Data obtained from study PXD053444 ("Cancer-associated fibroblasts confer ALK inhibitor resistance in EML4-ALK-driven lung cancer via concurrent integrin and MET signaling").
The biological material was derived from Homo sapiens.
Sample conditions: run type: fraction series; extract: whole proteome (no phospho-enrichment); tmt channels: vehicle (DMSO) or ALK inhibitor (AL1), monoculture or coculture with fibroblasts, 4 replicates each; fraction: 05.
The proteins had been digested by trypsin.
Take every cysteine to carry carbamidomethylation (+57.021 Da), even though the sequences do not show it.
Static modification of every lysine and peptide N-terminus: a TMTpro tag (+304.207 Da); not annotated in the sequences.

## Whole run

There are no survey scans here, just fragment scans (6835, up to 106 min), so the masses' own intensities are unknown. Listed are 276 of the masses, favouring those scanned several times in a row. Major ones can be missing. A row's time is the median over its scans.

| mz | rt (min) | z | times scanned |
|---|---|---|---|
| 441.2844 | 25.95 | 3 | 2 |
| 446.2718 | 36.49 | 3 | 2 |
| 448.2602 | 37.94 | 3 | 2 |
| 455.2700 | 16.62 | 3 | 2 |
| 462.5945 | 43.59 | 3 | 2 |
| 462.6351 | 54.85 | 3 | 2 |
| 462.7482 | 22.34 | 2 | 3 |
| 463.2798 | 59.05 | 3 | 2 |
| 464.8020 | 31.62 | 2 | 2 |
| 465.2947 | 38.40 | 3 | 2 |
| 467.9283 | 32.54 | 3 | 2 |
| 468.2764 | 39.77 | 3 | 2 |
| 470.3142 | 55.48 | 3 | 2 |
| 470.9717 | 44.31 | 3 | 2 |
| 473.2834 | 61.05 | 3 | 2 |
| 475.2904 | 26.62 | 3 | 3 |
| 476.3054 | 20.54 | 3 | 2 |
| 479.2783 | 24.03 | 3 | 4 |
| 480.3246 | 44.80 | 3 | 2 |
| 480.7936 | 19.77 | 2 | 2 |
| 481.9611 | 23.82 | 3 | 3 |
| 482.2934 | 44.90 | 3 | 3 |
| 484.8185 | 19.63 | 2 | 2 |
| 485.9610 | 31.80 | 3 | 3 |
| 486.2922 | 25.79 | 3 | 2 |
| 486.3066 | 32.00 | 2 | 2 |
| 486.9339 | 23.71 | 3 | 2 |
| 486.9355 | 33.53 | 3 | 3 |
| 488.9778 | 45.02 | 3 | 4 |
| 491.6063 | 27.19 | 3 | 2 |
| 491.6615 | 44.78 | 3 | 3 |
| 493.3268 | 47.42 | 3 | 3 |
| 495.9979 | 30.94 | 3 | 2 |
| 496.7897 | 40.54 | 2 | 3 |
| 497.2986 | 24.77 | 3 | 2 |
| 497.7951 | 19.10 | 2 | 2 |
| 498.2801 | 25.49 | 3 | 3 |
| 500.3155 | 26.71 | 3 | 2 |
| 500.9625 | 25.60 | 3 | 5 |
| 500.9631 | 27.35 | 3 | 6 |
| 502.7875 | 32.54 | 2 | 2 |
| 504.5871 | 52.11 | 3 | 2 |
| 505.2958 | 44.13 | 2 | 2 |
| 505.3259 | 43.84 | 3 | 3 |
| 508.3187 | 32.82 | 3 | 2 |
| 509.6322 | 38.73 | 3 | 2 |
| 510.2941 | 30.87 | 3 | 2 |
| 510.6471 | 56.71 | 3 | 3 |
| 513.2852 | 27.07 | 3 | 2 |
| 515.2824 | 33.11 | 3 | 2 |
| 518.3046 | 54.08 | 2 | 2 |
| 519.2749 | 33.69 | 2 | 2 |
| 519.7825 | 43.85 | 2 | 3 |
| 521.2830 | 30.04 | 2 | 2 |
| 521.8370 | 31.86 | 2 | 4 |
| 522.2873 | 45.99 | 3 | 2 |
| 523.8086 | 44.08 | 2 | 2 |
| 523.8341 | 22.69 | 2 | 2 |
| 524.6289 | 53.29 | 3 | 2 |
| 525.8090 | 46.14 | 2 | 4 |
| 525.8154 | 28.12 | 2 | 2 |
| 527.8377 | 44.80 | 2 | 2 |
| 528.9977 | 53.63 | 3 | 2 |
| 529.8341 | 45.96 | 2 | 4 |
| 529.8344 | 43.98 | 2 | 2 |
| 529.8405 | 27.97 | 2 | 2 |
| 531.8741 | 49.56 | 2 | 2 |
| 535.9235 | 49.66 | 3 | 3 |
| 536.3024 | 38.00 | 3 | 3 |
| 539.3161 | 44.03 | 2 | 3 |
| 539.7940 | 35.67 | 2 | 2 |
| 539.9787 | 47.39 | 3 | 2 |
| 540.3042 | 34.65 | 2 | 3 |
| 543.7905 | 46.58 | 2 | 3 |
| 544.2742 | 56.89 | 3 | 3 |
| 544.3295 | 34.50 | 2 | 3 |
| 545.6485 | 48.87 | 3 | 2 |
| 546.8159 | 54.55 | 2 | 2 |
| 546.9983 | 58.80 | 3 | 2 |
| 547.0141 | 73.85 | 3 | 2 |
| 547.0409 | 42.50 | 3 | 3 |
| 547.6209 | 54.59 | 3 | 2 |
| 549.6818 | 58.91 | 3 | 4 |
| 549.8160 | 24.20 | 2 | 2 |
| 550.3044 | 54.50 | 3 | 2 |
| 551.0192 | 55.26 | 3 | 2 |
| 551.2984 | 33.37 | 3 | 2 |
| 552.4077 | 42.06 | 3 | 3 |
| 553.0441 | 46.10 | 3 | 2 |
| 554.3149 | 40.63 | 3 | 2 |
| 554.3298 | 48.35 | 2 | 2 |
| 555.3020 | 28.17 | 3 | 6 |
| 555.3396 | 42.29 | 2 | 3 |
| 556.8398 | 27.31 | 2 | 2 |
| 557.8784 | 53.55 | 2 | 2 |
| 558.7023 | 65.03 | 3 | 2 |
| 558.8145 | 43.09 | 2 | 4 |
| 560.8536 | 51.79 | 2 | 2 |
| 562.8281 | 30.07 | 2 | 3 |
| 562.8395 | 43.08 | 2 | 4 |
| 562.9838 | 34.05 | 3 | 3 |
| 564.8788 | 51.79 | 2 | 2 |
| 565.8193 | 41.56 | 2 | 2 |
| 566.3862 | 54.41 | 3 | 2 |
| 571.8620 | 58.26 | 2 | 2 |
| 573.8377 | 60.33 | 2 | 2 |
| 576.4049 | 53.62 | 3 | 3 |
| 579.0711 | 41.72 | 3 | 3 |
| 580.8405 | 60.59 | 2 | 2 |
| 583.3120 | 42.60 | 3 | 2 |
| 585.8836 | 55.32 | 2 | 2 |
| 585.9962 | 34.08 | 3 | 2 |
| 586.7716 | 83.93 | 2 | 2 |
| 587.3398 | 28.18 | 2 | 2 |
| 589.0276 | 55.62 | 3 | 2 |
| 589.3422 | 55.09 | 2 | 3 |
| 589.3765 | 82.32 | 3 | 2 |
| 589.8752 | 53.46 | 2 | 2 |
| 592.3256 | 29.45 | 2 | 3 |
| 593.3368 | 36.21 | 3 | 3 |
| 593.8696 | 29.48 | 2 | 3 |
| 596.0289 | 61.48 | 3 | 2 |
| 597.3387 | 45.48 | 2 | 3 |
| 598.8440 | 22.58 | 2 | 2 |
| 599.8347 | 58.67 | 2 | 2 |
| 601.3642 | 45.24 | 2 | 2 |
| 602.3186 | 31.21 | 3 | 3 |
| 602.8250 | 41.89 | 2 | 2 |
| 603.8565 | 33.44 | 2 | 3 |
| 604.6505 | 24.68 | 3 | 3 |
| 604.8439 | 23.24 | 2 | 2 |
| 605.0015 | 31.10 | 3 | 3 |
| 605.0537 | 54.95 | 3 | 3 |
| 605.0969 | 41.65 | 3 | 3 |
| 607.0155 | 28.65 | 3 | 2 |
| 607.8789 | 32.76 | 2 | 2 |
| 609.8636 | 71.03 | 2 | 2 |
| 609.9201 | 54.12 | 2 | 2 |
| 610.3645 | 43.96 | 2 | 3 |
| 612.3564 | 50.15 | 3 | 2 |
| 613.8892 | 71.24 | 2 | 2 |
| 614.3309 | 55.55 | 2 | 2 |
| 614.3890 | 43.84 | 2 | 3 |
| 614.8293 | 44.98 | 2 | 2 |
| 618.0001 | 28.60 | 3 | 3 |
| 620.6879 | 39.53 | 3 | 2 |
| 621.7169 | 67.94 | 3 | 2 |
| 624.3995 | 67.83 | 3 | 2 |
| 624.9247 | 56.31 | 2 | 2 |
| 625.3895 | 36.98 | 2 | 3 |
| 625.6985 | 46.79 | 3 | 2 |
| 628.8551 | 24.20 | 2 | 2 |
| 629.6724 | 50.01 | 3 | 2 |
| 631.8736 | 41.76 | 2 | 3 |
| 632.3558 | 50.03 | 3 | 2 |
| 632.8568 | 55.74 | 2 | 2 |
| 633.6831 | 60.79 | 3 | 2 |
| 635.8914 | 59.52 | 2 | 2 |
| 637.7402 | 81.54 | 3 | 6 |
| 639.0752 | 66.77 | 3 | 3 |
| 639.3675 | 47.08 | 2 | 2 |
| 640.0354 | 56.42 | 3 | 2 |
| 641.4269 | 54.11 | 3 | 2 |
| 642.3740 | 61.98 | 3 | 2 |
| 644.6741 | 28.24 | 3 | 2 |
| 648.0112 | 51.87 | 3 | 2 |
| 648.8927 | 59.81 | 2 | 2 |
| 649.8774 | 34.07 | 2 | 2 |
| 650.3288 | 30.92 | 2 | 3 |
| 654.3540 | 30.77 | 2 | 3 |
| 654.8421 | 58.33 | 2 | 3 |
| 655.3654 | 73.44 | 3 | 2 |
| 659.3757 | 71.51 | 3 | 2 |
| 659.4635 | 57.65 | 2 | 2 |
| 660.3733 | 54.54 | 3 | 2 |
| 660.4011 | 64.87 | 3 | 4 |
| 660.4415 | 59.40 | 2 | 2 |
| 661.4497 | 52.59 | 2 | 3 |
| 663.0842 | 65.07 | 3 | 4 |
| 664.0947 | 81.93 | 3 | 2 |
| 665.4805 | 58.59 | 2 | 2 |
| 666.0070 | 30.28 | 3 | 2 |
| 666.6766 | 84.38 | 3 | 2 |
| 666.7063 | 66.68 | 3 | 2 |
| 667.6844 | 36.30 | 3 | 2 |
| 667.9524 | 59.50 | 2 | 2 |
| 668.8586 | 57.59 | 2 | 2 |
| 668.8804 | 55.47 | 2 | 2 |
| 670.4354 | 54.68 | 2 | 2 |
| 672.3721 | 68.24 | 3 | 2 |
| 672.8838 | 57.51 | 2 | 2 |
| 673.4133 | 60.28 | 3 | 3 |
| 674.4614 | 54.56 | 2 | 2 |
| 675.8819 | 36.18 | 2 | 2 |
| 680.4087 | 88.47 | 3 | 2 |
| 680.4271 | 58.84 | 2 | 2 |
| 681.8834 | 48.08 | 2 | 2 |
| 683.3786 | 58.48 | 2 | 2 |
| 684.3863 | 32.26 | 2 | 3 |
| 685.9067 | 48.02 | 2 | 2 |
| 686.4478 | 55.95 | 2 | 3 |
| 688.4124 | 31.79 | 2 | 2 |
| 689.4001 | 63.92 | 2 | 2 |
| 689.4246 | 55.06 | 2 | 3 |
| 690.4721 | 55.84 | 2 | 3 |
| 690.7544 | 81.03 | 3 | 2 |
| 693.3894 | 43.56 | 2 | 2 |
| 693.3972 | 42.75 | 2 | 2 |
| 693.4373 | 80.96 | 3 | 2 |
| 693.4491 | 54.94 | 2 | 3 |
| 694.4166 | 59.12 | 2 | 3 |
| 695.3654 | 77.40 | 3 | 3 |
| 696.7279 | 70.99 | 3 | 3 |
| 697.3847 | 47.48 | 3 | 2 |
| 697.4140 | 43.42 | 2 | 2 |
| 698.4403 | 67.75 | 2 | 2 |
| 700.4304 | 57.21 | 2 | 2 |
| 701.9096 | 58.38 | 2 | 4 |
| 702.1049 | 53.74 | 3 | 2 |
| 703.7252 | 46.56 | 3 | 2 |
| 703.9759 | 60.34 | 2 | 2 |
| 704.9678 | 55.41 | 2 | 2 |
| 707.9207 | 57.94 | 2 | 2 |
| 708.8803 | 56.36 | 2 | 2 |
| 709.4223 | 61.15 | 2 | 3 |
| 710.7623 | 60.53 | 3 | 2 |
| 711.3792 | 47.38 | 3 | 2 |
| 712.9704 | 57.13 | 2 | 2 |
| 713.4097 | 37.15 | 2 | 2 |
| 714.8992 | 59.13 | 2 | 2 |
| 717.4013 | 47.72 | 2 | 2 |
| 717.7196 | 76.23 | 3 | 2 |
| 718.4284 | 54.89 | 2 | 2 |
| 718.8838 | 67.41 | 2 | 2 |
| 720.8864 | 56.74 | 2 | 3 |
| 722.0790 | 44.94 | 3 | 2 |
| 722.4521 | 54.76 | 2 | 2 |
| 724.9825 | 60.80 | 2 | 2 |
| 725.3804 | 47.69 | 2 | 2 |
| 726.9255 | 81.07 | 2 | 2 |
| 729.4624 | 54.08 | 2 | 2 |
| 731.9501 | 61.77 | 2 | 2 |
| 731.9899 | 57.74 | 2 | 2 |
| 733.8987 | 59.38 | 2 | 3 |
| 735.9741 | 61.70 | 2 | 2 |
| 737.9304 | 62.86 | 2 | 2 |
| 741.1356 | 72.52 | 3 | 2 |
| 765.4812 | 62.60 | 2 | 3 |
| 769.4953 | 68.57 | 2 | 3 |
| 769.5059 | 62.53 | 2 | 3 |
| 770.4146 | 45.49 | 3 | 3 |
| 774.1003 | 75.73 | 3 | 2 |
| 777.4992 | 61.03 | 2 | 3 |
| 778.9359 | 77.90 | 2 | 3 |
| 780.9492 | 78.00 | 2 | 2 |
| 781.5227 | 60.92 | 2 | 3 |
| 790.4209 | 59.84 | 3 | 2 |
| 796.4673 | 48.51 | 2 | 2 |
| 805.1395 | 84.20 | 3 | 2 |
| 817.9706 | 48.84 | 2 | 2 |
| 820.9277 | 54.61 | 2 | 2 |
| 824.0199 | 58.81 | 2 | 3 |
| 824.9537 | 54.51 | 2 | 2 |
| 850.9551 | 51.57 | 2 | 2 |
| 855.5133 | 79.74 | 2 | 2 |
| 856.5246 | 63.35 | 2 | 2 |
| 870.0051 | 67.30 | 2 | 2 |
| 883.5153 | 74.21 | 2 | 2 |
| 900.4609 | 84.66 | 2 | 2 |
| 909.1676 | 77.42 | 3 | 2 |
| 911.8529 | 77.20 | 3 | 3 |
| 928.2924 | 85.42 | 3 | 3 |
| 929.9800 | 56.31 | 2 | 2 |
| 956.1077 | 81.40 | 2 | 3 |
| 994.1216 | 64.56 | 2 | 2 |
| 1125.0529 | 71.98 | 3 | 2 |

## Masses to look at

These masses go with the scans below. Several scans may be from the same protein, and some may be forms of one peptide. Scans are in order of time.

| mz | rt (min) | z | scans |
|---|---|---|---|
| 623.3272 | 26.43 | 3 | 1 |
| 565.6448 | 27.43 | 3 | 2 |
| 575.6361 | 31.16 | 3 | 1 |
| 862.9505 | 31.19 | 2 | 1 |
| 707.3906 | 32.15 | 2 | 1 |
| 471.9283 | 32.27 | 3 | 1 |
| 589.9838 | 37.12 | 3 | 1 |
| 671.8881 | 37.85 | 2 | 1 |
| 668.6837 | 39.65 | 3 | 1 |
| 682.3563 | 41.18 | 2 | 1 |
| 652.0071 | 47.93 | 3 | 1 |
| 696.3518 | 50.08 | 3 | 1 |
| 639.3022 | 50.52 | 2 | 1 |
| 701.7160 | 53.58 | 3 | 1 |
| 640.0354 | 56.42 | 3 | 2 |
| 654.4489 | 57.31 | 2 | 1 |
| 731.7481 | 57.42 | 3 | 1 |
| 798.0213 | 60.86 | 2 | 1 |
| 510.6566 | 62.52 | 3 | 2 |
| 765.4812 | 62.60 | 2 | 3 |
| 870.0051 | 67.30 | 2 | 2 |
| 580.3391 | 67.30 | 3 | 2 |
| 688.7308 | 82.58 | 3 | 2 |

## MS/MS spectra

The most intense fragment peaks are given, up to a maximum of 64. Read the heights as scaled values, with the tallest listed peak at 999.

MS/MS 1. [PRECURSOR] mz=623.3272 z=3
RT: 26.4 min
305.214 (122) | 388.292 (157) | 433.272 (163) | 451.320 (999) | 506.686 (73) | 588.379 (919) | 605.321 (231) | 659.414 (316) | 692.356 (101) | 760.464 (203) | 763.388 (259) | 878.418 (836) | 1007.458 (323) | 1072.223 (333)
Suggested sequence: QGDSADETTAHK, almost certain, 99%
Source protein: CKLF-like MARVEL transmembrane domain-containing protein 3 (CMTM3, Q96MX0)
Peak assignments: y(1)+ at 451.320, y(2)+ at 588.379, y(3)+ at 659.414, y(4)+ at 760.464, b(1)+ at 433.272, b(3)+ at 605.321, b(4)+ at 692.356, b(5)+ at 763.388, b(6)+ at 878.418, b(7)+ at 1007.458, cleaved tag at 305.214

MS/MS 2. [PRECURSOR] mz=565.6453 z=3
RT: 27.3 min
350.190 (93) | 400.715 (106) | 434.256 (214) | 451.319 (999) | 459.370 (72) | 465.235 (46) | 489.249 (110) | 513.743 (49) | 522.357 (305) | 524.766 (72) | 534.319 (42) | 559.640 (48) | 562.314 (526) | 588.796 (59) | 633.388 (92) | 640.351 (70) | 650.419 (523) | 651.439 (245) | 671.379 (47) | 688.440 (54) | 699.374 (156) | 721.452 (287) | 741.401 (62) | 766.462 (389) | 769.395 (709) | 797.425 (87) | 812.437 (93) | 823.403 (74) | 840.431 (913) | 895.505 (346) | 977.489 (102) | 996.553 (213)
Suggested sequence: EQHTEDTVK, almost certain, 99%
Source protein: Leucine-rich repeat flightless-interacting protein 1 (LRRFIP1, Q32MZ4)
Peak assignments: y(1)+ at 451.319, y(3)+ at 651.439, y(4)+ at 766.462, y(5)+ at 895.505, y(6)+ at 996.553, b(1)+ at 434.256, b(2)+ at 562.314, b(3)+ at 699.374, b(3)++ at 350.190, b(4)++ at 400.715, b(5)++ at 465.235, b(6)-H2O++ at 513.743, a(2)+ at 534.319, a(3)+ at 671.379, p-H2O+++ at 559.640

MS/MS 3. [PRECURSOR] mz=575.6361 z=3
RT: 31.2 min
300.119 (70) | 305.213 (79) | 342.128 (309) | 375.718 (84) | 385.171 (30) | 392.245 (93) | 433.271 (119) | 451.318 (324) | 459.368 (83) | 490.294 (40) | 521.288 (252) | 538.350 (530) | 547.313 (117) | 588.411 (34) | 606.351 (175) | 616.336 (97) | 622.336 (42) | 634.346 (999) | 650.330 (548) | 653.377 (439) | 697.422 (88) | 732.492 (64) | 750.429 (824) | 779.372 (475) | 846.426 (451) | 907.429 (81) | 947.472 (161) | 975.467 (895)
Suggested sequence: QGGSPDEPDSK, almost certain, 99%
Source protein: A-kinase anchor protein 8-like (AKAP8L, Q9ULX6)
Peak assignments: y(1)+ at 451.318, y(2)+ at 538.350, y(3)+ at 653.377, y(4)+ at 750.429, y(4)++ at 375.718, b(1)+ at 433.271, b(2)+ at 490.294, b(3)+ at 547.313, b(4)+ at 634.346, b(6)+ at 846.426, b(7)+ at 975.467, b(4)-H2O+ at 616.336, a(4)+ at 606.351, a(7)+ at 947.472, int(SPD) at 300.119, int(PDE) at 342.128, cleaved tag at 305.213

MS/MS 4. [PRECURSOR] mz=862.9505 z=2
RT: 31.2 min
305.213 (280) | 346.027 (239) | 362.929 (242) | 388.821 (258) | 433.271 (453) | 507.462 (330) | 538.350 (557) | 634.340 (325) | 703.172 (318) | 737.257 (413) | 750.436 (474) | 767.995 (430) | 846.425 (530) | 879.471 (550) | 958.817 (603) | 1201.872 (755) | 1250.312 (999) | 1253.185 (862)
Same neutral mass as scan 3, at another charge and at about the same time. The peaks in common include that scan's b(1)+, b(4)+, b(6)+, y(2)+ and y(4)+.
Suggested sequence: QGGSPDEPDSK, almost certain, 99%
Source protein: A-kinase anchor protein 8-like (AKAP8L, Q9ULX6)
Peak assignments: y(2)+ at 538.350, y(4)+ at 750.436, y(5)+ at 879.471, b(1)+ at 433.271, b(4)+ at 634.340, b(6)+ at 846.425, cleaved tag at 305.213

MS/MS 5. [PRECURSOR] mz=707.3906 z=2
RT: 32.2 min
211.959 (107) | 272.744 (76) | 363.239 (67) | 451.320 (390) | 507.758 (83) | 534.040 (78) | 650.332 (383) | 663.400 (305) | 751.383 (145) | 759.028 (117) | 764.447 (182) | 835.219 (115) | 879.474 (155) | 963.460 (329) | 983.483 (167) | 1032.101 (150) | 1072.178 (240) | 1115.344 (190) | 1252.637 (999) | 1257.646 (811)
Suggested sequence: TEDTPDK, almost certain, 98%
Source protein: Nuclear pore complex protein Nup50 (NUP50, Q9UKX7)
Peak assignments: y(1)+ at 451.320, y(3)+ at 663.400, y(4)+ at 764.447, y(5)+ at 879.474, b(3)+ at 650.332, b(4)+ at 751.383, b(6)+ at 963.460

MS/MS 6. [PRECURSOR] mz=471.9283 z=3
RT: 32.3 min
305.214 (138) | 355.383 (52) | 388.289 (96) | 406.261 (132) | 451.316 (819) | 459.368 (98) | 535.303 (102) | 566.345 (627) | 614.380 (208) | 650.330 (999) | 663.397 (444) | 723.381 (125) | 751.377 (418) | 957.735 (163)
The same neutral mass as scan 5, in a different charge state and at about the same time. The peaks in common include that scan's b(3)+, b(4)+, y(1)+ and y(3)+.
Suggested sequence: TEDTPDK, almost certain, 99%
Source protein: Nuclear pore complex protein Nup50 (NUP50, Q9UKX7)
Peak assignments: y(1)+ at 451.316, y(2)+ at 566.345, y(3)+ at 663.397, b(1)+ at 406.261, b(2)+ at 535.303, b(3)+ at 650.330, b(4)+ at 751.377, a(4)+ at 723.381, cleaved tag at 305.214

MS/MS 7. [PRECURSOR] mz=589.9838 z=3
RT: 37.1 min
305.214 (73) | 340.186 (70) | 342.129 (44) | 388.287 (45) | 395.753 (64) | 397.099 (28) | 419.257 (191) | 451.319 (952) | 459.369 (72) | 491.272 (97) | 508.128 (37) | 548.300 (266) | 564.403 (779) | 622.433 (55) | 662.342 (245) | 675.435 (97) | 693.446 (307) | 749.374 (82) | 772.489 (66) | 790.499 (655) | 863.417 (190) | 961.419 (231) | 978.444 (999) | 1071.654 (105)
Suggested sequence: NENSNDPELK, almost certain, 99%
Source protein: DnaJ homolog subfamily C member 10 (DNAJC10, Q8IXB1)
Peak assignments: y(1)+ at 451.319, y(2)+ at 564.403, y(3)+ at 693.446, y(4)+ at 790.499, y(4)++ at 395.753, b(1)+ at 419.257, b(2)+ at 548.300, b(3)+ at 662.342, b(4)+ at 749.374, b(5)+ at 863.417, b(6)+ at 978.444, y(3)-H2O+ at 675.435, y(4)-H2O+ at 772.489, b(6)-NH3+ at 961.419, int(PEL) at 340.186, int(DPE) at 342.129, cleaved tag at 305.214

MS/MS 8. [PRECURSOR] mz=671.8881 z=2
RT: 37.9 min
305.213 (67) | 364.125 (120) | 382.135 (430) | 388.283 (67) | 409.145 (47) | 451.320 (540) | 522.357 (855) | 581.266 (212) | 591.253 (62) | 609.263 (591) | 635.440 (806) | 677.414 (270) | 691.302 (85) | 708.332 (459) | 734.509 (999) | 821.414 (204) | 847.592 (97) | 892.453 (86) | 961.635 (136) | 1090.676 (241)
Suggested sequence: no confident match

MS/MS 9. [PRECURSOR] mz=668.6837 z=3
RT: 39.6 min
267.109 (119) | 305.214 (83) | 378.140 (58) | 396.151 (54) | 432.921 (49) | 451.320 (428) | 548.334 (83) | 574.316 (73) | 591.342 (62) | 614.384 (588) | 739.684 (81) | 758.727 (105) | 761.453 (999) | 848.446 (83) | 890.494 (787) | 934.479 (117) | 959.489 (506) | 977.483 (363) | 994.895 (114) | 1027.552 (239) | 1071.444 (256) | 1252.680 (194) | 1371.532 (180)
Suggested sequence: unknown

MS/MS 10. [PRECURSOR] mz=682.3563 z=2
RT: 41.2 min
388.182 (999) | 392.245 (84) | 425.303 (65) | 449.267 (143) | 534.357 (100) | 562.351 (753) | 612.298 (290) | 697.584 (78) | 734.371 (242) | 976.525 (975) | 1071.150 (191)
Suggested sequence: SGIPTSEPGSQ, highly likely, 90%
Source protein: Dedicator of cytokinesis protein 5 (DOCK5, Q9H7D0)
Peak assignments: y(4)+ at 388.182, b(1)+ at 392.245, b(2)+ at 449.267, b(3)+ at 562.351, b(7)+ at 976.525, a(3)+ at 534.357

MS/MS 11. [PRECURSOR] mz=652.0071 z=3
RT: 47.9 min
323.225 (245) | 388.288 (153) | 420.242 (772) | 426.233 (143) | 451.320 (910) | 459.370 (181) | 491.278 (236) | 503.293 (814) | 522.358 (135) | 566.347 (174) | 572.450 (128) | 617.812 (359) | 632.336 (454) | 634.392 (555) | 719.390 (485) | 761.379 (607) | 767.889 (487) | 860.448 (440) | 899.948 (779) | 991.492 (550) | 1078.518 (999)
Suggested sequence: DALDRSMVEEGTGLR selected as M+1, almost certain, 99%
Source protein: Plectin (PLEC, Q15149)
Peak assignments: y(5)+ at 503.293, y(6)+ at 632.336, y(7)+ at 761.379, y(8)+ at 860.448, y(9)+ at 991.492, y(10)+ at 1078.518, y(11)++ at 617.812, b(1)+ at 420.242, b(2)+ at 491.278, b(4)+ at 719.390

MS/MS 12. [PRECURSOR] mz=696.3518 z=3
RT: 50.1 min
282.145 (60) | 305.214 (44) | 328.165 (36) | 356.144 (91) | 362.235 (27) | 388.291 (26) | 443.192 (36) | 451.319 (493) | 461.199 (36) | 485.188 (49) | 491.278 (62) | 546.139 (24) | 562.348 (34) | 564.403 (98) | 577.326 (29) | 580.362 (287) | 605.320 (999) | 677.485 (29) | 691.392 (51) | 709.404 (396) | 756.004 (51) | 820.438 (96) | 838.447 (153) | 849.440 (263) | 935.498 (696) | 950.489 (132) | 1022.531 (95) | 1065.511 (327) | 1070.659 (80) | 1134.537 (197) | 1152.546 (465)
Suggested sequence: GENPFTDSPEEEK, almost certain, 99%
Source protein: A-kinase anchor protein 8-like (AKAP8L, Q9ULX6)
Peak assignments: y(1)+ at 451.319, y(2)+ at 580.362, y(3)+ at 709.404, y(4)+ at 838.447, y(5)+ at 935.498, y(6)+ at 1022.531, b(1)+ at 362.235, b(2)+ at 491.278, b(3)+ at 605.320, b(5)+ at 849.440, b(6)+ at 950.489, b(7)+ at 1065.511, b(8)+ at 1152.546, y(2)-H2O+ at 562.348, y(3)-H2O+ at 691.392, y(4)-H2O+ at 820.438, b(8)-H2O+ at 1134.537, a(3)+ at 577.326, int(PEE) at 356.144, int(PFTD) at 461.199, int(PEEE) at 485.188, cleaved tag at 305.214

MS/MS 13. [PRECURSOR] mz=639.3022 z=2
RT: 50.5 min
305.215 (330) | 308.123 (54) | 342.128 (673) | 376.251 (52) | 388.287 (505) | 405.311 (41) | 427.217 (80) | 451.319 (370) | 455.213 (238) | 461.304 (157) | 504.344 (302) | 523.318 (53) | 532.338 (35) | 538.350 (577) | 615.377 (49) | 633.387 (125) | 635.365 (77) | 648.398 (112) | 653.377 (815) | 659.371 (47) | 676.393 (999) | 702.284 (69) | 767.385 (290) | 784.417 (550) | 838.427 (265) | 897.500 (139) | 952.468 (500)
Suggested sequence: AFDEANYGS, almost certain, 98%
Source protein: Transcription initiation factor TFIID subunit 13 (TAF13, Q15543)
Peak assignments: b(1)+ at 376.251, b(2)+ at 523.318, b(4)+ at 767.385, b(5)+ at 838.427, b(6)+ at 952.468, y(3)-H2O+ at 308.123, cleaved tag at 305.215

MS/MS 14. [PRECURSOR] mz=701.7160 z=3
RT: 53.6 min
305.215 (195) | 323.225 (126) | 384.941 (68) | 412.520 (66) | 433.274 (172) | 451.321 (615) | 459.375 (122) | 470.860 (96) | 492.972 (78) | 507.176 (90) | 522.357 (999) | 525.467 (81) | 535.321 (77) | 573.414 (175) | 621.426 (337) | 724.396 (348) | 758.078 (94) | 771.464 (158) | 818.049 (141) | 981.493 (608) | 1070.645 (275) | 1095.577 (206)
Suggested sequence: QYQEQLEEEVAK selected as M+1, almost certain, 99%
Source protein: A-kinase anchor protein 9 (AKAP9, Q99996)
Peak assignments: y(1)+ at 451.321, y(2)+ at 522.357, y(3)+ at 621.426, b(1)+ at 433.274, b(3)+ at 724.396, b(5)+ at 981.493, cleaved tag at 305.215

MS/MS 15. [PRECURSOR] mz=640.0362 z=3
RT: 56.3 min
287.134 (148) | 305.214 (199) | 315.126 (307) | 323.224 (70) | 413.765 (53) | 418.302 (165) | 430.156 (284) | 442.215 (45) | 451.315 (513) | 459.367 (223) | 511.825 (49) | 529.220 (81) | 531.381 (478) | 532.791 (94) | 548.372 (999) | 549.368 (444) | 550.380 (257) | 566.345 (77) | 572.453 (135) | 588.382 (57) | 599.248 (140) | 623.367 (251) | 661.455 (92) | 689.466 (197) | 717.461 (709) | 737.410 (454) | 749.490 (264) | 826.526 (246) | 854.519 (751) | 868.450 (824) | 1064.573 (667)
Suggested sequence: LLWHPVMNGDK, almost certain, 99%
Source protein: Myoferlin (MYOF, Q9NZM1)
Peak assignments: y(1)+ at 451.315, y(2)+ at 566.345, y(3)+ at 623.367, y(4)+ at 737.410, y(5)+ at 868.450, y(7)+ at 1064.573, y(7)++ at 532.791, b(1)+ at 418.302, b(2)+ at 531.381, b(3)+ at 717.461, b(4)+ at 854.519, a(3)+ at 689.466, a(4)+ at 826.526, cleaved tag at 305.214

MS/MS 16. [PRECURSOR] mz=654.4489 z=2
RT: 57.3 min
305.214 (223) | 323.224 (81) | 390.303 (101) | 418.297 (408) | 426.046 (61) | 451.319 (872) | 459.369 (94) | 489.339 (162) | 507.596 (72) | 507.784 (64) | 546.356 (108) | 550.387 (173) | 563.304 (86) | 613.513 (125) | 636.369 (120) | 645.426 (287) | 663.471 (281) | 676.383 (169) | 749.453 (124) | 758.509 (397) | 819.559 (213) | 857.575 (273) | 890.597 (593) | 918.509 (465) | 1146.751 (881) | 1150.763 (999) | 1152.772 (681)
Suggested sequence: LAGVLVK, almost certain, 99%
Source protein: Acyl-CoA synthetase short-chain family member 3, mitochondrial (ACSS3, Q9H6R3)
Peak assignments: y(1)+ at 451.319, y(2)+ at 550.387, y(3)+ at 663.471, y(5)+ at 819.559, y(6)+ at 890.597, b(1)+ at 418.297, b(2)+ at 489.339, b(3)+ at 546.356, b(4)+ at 645.426, b(5)+ at 758.509, b(6)+ at 857.575, a(1)+ at 390.303, cleaved tag at 305.214

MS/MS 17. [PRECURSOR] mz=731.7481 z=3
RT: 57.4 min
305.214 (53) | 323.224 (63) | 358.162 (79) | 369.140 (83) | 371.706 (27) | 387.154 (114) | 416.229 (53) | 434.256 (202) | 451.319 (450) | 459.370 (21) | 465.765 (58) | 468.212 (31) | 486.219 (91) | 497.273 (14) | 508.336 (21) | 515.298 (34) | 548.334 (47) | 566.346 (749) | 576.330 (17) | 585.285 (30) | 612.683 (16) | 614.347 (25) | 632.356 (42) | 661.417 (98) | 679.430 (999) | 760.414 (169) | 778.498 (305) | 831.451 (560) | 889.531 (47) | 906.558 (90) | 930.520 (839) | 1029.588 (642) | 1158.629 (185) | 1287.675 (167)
Suggested sequence: EPTQAVVEEQVLDK, almost certain, 99%
Source protein: Band 4.1-like protein 2 (EPB41L2, O43491)
Peak assignments: y(1)+ at 451.319, y(2)+ at 566.346, y(3)+ at 679.430, y(4)+ at 778.498, y(5)+ at 906.558, b(1)+ at 434.256, b(3)+ at 632.356, b(4)+ at 760.414, b(5)+ at 831.451, b(6)+ at 930.520, b(7)+ at 1029.588, b(8)+ at 1158.629, b(9)+ at 1287.675, y(2)-H2O+ at 548.334, y(3)-H2O+ at 661.417, y(5)-NH3+ at 889.531, b(3)-H2O+ at 614.347, int(VEE) at 358.162, int(VEEQ) at 486.219, int(PTQAV) at 497.273, cleaved tag at 305.214

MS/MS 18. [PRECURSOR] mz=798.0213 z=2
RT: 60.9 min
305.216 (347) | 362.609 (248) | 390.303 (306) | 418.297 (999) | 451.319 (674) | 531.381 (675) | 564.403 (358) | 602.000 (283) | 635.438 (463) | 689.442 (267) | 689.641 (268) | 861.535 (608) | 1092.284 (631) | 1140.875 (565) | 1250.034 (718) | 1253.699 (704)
Suggested sequence: LIGTATVALK, almost certain, 99%
Source protein: Myoferlin (MYOF, Q9NZM1)
Peak assignments: y(1)+ at 451.319, y(2)+ at 564.403, y(3)+ at 635.438, b(1)+ at 418.297, b(2)+ at 531.381, b(6)+ at 861.535, a(1)+ at 390.303, cleaved tag at 305.216

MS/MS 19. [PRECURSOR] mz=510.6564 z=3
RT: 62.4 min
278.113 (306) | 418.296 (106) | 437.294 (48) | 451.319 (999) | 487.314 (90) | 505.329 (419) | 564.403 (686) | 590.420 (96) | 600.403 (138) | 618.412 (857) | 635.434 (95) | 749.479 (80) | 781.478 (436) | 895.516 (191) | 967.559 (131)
Suggested sequence: LSIYNALK, almost certain, 99%
Source protein: Plectin (PLEC, Q15149)
Peak assignments: y(1)+ at 451.319, y(2)+ at 564.403, y(3)+ at 635.434, y(4)+ at 749.479, b(1)+ at 418.296, b(2)+ at 505.329, b(3)+ at 618.412, b(4)+ at 781.478, b(5)+ at 895.516, b(2)-H2O+ at 487.314, b(3)-H2O+ at 600.403, a(3)+ at 590.420, int(YN) at 278.113

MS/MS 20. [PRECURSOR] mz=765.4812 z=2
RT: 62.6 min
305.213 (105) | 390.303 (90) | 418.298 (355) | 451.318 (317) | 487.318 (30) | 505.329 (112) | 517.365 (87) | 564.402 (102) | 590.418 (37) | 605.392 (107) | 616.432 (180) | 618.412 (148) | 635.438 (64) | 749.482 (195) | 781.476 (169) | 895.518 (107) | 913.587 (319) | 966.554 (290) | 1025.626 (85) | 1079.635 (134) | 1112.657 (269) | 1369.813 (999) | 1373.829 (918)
The same neutral mass as scan 19, in a different charge state and at about the same time. The peaks in common include that scan's b(2)+, b(3)+, b(4)+, b(5)+, y(1)+, y(2)+, y(3)+ and y(4)+.
Suggested sequence: LSIYNALK, almost certain, 99%
Source protein: Plectin (PLEC, Q15149)
Peak assignments: y(1)+ at 451.318, y(2)+ at 564.402, y(3)+ at 635.438, y(4)+ at 749.482, y(6)+ at 1025.626, y(7)+ at 1112.657, b(1)+ at 418.298, b(2)+ at 505.329, b(3)+ at 618.412, b(4)+ at 781.476, b(5)+ at 895.518, b(6)+ at 966.554, b(7)+ at 1079.635, b(2)-H2O+ at 487.318, a(1)+ at 390.303, a(3)+ at 590.418, cleaved tag at 305.213

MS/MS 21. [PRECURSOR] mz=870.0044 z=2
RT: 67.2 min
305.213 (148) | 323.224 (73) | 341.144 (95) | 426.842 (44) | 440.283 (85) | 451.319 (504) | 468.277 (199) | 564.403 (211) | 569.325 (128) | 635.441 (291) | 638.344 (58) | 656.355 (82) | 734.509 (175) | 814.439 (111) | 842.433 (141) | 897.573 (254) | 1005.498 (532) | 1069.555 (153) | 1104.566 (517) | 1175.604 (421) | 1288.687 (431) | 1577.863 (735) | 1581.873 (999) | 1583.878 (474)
Suggested sequence: YTSWYVALK, almost certain, 99%
Source protein: Fibroblast growth factor 2 (FGF2, P09038)
Peak assignments: y(1)+ at 451.319, y(2)+ at 564.403, y(3)+ at 635.441, y(4)+ at 734.509, y(5)+ at 897.573, b(1)+ at 468.277, b(2)+ at 569.325, b(3)+ at 656.355, b(4)+ at 842.433, b(5)+ at 1005.498, b(6)+ at 1104.566, b(7)+ at 1175.604, b(8)+ at 1288.687, b(3)-H2O+ at 638.344, a(1)+ at 440.283, a(4)+ at 814.439, cleaved tag at 305.213

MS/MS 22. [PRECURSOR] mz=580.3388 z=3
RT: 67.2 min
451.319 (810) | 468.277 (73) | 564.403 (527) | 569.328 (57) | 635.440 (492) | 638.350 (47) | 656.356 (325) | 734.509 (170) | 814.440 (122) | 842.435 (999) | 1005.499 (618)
Same neutral mass as scan 21, at another charge and at about the same time. Recurring here: scan 21's b(2)+, b(3)+, b(4)+, b(5)+, y(1)+, y(2)+, y(3)+ and y(4)+.
Suggested sequence: YTSWYVALK, almost certain, 99%
Source protein: Fibroblast growth factor 2 (FGF2, P09038)
Peak assignments: y(1)+ at 451.319, y(2)+ at 564.403, y(3)+ at 635.440, y(4)+ at 734.509, b(1)+ at 468.277, b(2)+ at 569.328, b(3)+ at 656.356, b(4)+ at 842.435, b(5)+ at 1005.499, b(3)-H2O+ at 638.350, a(4)+ at 814.440

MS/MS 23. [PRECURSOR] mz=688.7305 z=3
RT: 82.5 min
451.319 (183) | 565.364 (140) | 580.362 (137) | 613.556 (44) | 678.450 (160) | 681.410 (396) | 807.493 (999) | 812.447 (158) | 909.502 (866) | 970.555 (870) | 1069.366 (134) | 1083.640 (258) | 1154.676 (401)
Suggested sequence: LLFEYLCQLEK, highly likely, 95%
Source protein: TERF1-interacting nuclear factor 2 (TINF2, Q9BSI4)
Peak assignments: y(1)+ at 451.319, y(2)+ at 580.362, b(3)+ at 678.450, b(4)+ at 807.493, b(5)+ at 970.555, b(6)+ at 1083.640
Probably mixed in: FLLEYIAPMTEK (3+), giving b(2)+ at 565.364, y(3)+ at 681.410, y(4)+ at 812.447, y(5)+ at 909.502, b(7)+ at 1154.676

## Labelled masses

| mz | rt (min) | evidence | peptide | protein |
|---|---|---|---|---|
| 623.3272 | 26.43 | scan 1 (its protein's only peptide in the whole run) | QGDSADETTAHK | CMTM3 (rests on one peptide) |
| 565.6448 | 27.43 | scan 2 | EQHTEDTVK | LRRFIP1 |
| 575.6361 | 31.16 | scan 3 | QGGSPDEPDSK | AKAP8L |
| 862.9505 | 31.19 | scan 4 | QGGSPDEPDSK | AKAP8L |
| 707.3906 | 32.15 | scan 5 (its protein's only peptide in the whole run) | TEDTPDK | NUP50 (rests on one peptide) |
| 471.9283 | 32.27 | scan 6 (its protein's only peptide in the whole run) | TEDTPDK | NUP50 (rests on one peptide) |
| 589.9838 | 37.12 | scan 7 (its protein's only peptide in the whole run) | NENSNDPELK | DNAJC10 (rests on one peptide) |
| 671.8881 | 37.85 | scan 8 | unassigned | - |
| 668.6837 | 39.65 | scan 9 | unassigned | - |
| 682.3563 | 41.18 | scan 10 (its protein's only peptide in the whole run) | SGIPTSEPGSQ | DOCK5 (rests on one peptide) |
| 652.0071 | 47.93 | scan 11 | DALDRSMVEEGTGLR selected as M+1 | PLEC |
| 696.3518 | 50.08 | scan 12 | GENPFTDSPEEEK | AKAP8L |
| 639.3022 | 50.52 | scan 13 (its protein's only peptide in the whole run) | AFDEANYGS | TAF13 (rests on one peptide) |
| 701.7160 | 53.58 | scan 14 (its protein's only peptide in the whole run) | QYQEQLEEEVAK selected as M+1 | AKAP9 (rests on one peptide) |
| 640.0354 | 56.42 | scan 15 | LLWHPVMNGDK | MYOF |
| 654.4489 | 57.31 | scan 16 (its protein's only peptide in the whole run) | LAGVLVK | ACSS3 (rests on one peptide) |
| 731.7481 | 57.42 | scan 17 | EPTQAVVEEQVLDK | EPB41L2 |
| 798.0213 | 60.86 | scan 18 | LIGTATVALK | MYOF |
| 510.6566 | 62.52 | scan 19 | LSIYNALK | PLEC |
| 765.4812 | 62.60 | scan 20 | LSIYNALK | PLEC |
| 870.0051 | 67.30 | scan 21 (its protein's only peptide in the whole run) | YTSWYVALK | FGF2 (rests on one peptide) |
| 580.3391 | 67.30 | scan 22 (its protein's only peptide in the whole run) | YTSWYVALK | FGF2 (rests on one peptide) |
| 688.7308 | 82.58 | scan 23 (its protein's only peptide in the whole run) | LLFEYLCQLEK | TINF2 (rests on one peptide) |

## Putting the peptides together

- Scans 3, 4 and 12: 2 peptides of A-kinase anchor protein 8-like (AKAP8L, Q9ULX6). These scans cover residues 280-290 and 545-557 of its 646 residues.
- Scans 11, 19 and 20: 2 peptides of Plectin (PLEC, Q15149). These scans cover residues 3175-3182 and 4585-4599 of its 4684 residues.
- Scans 15 and 18: 2 peptides of Myoferlin (MYOF, Q9NZM1). These scans cover residues 80-89 and 1248-1258 of its 2061 residues.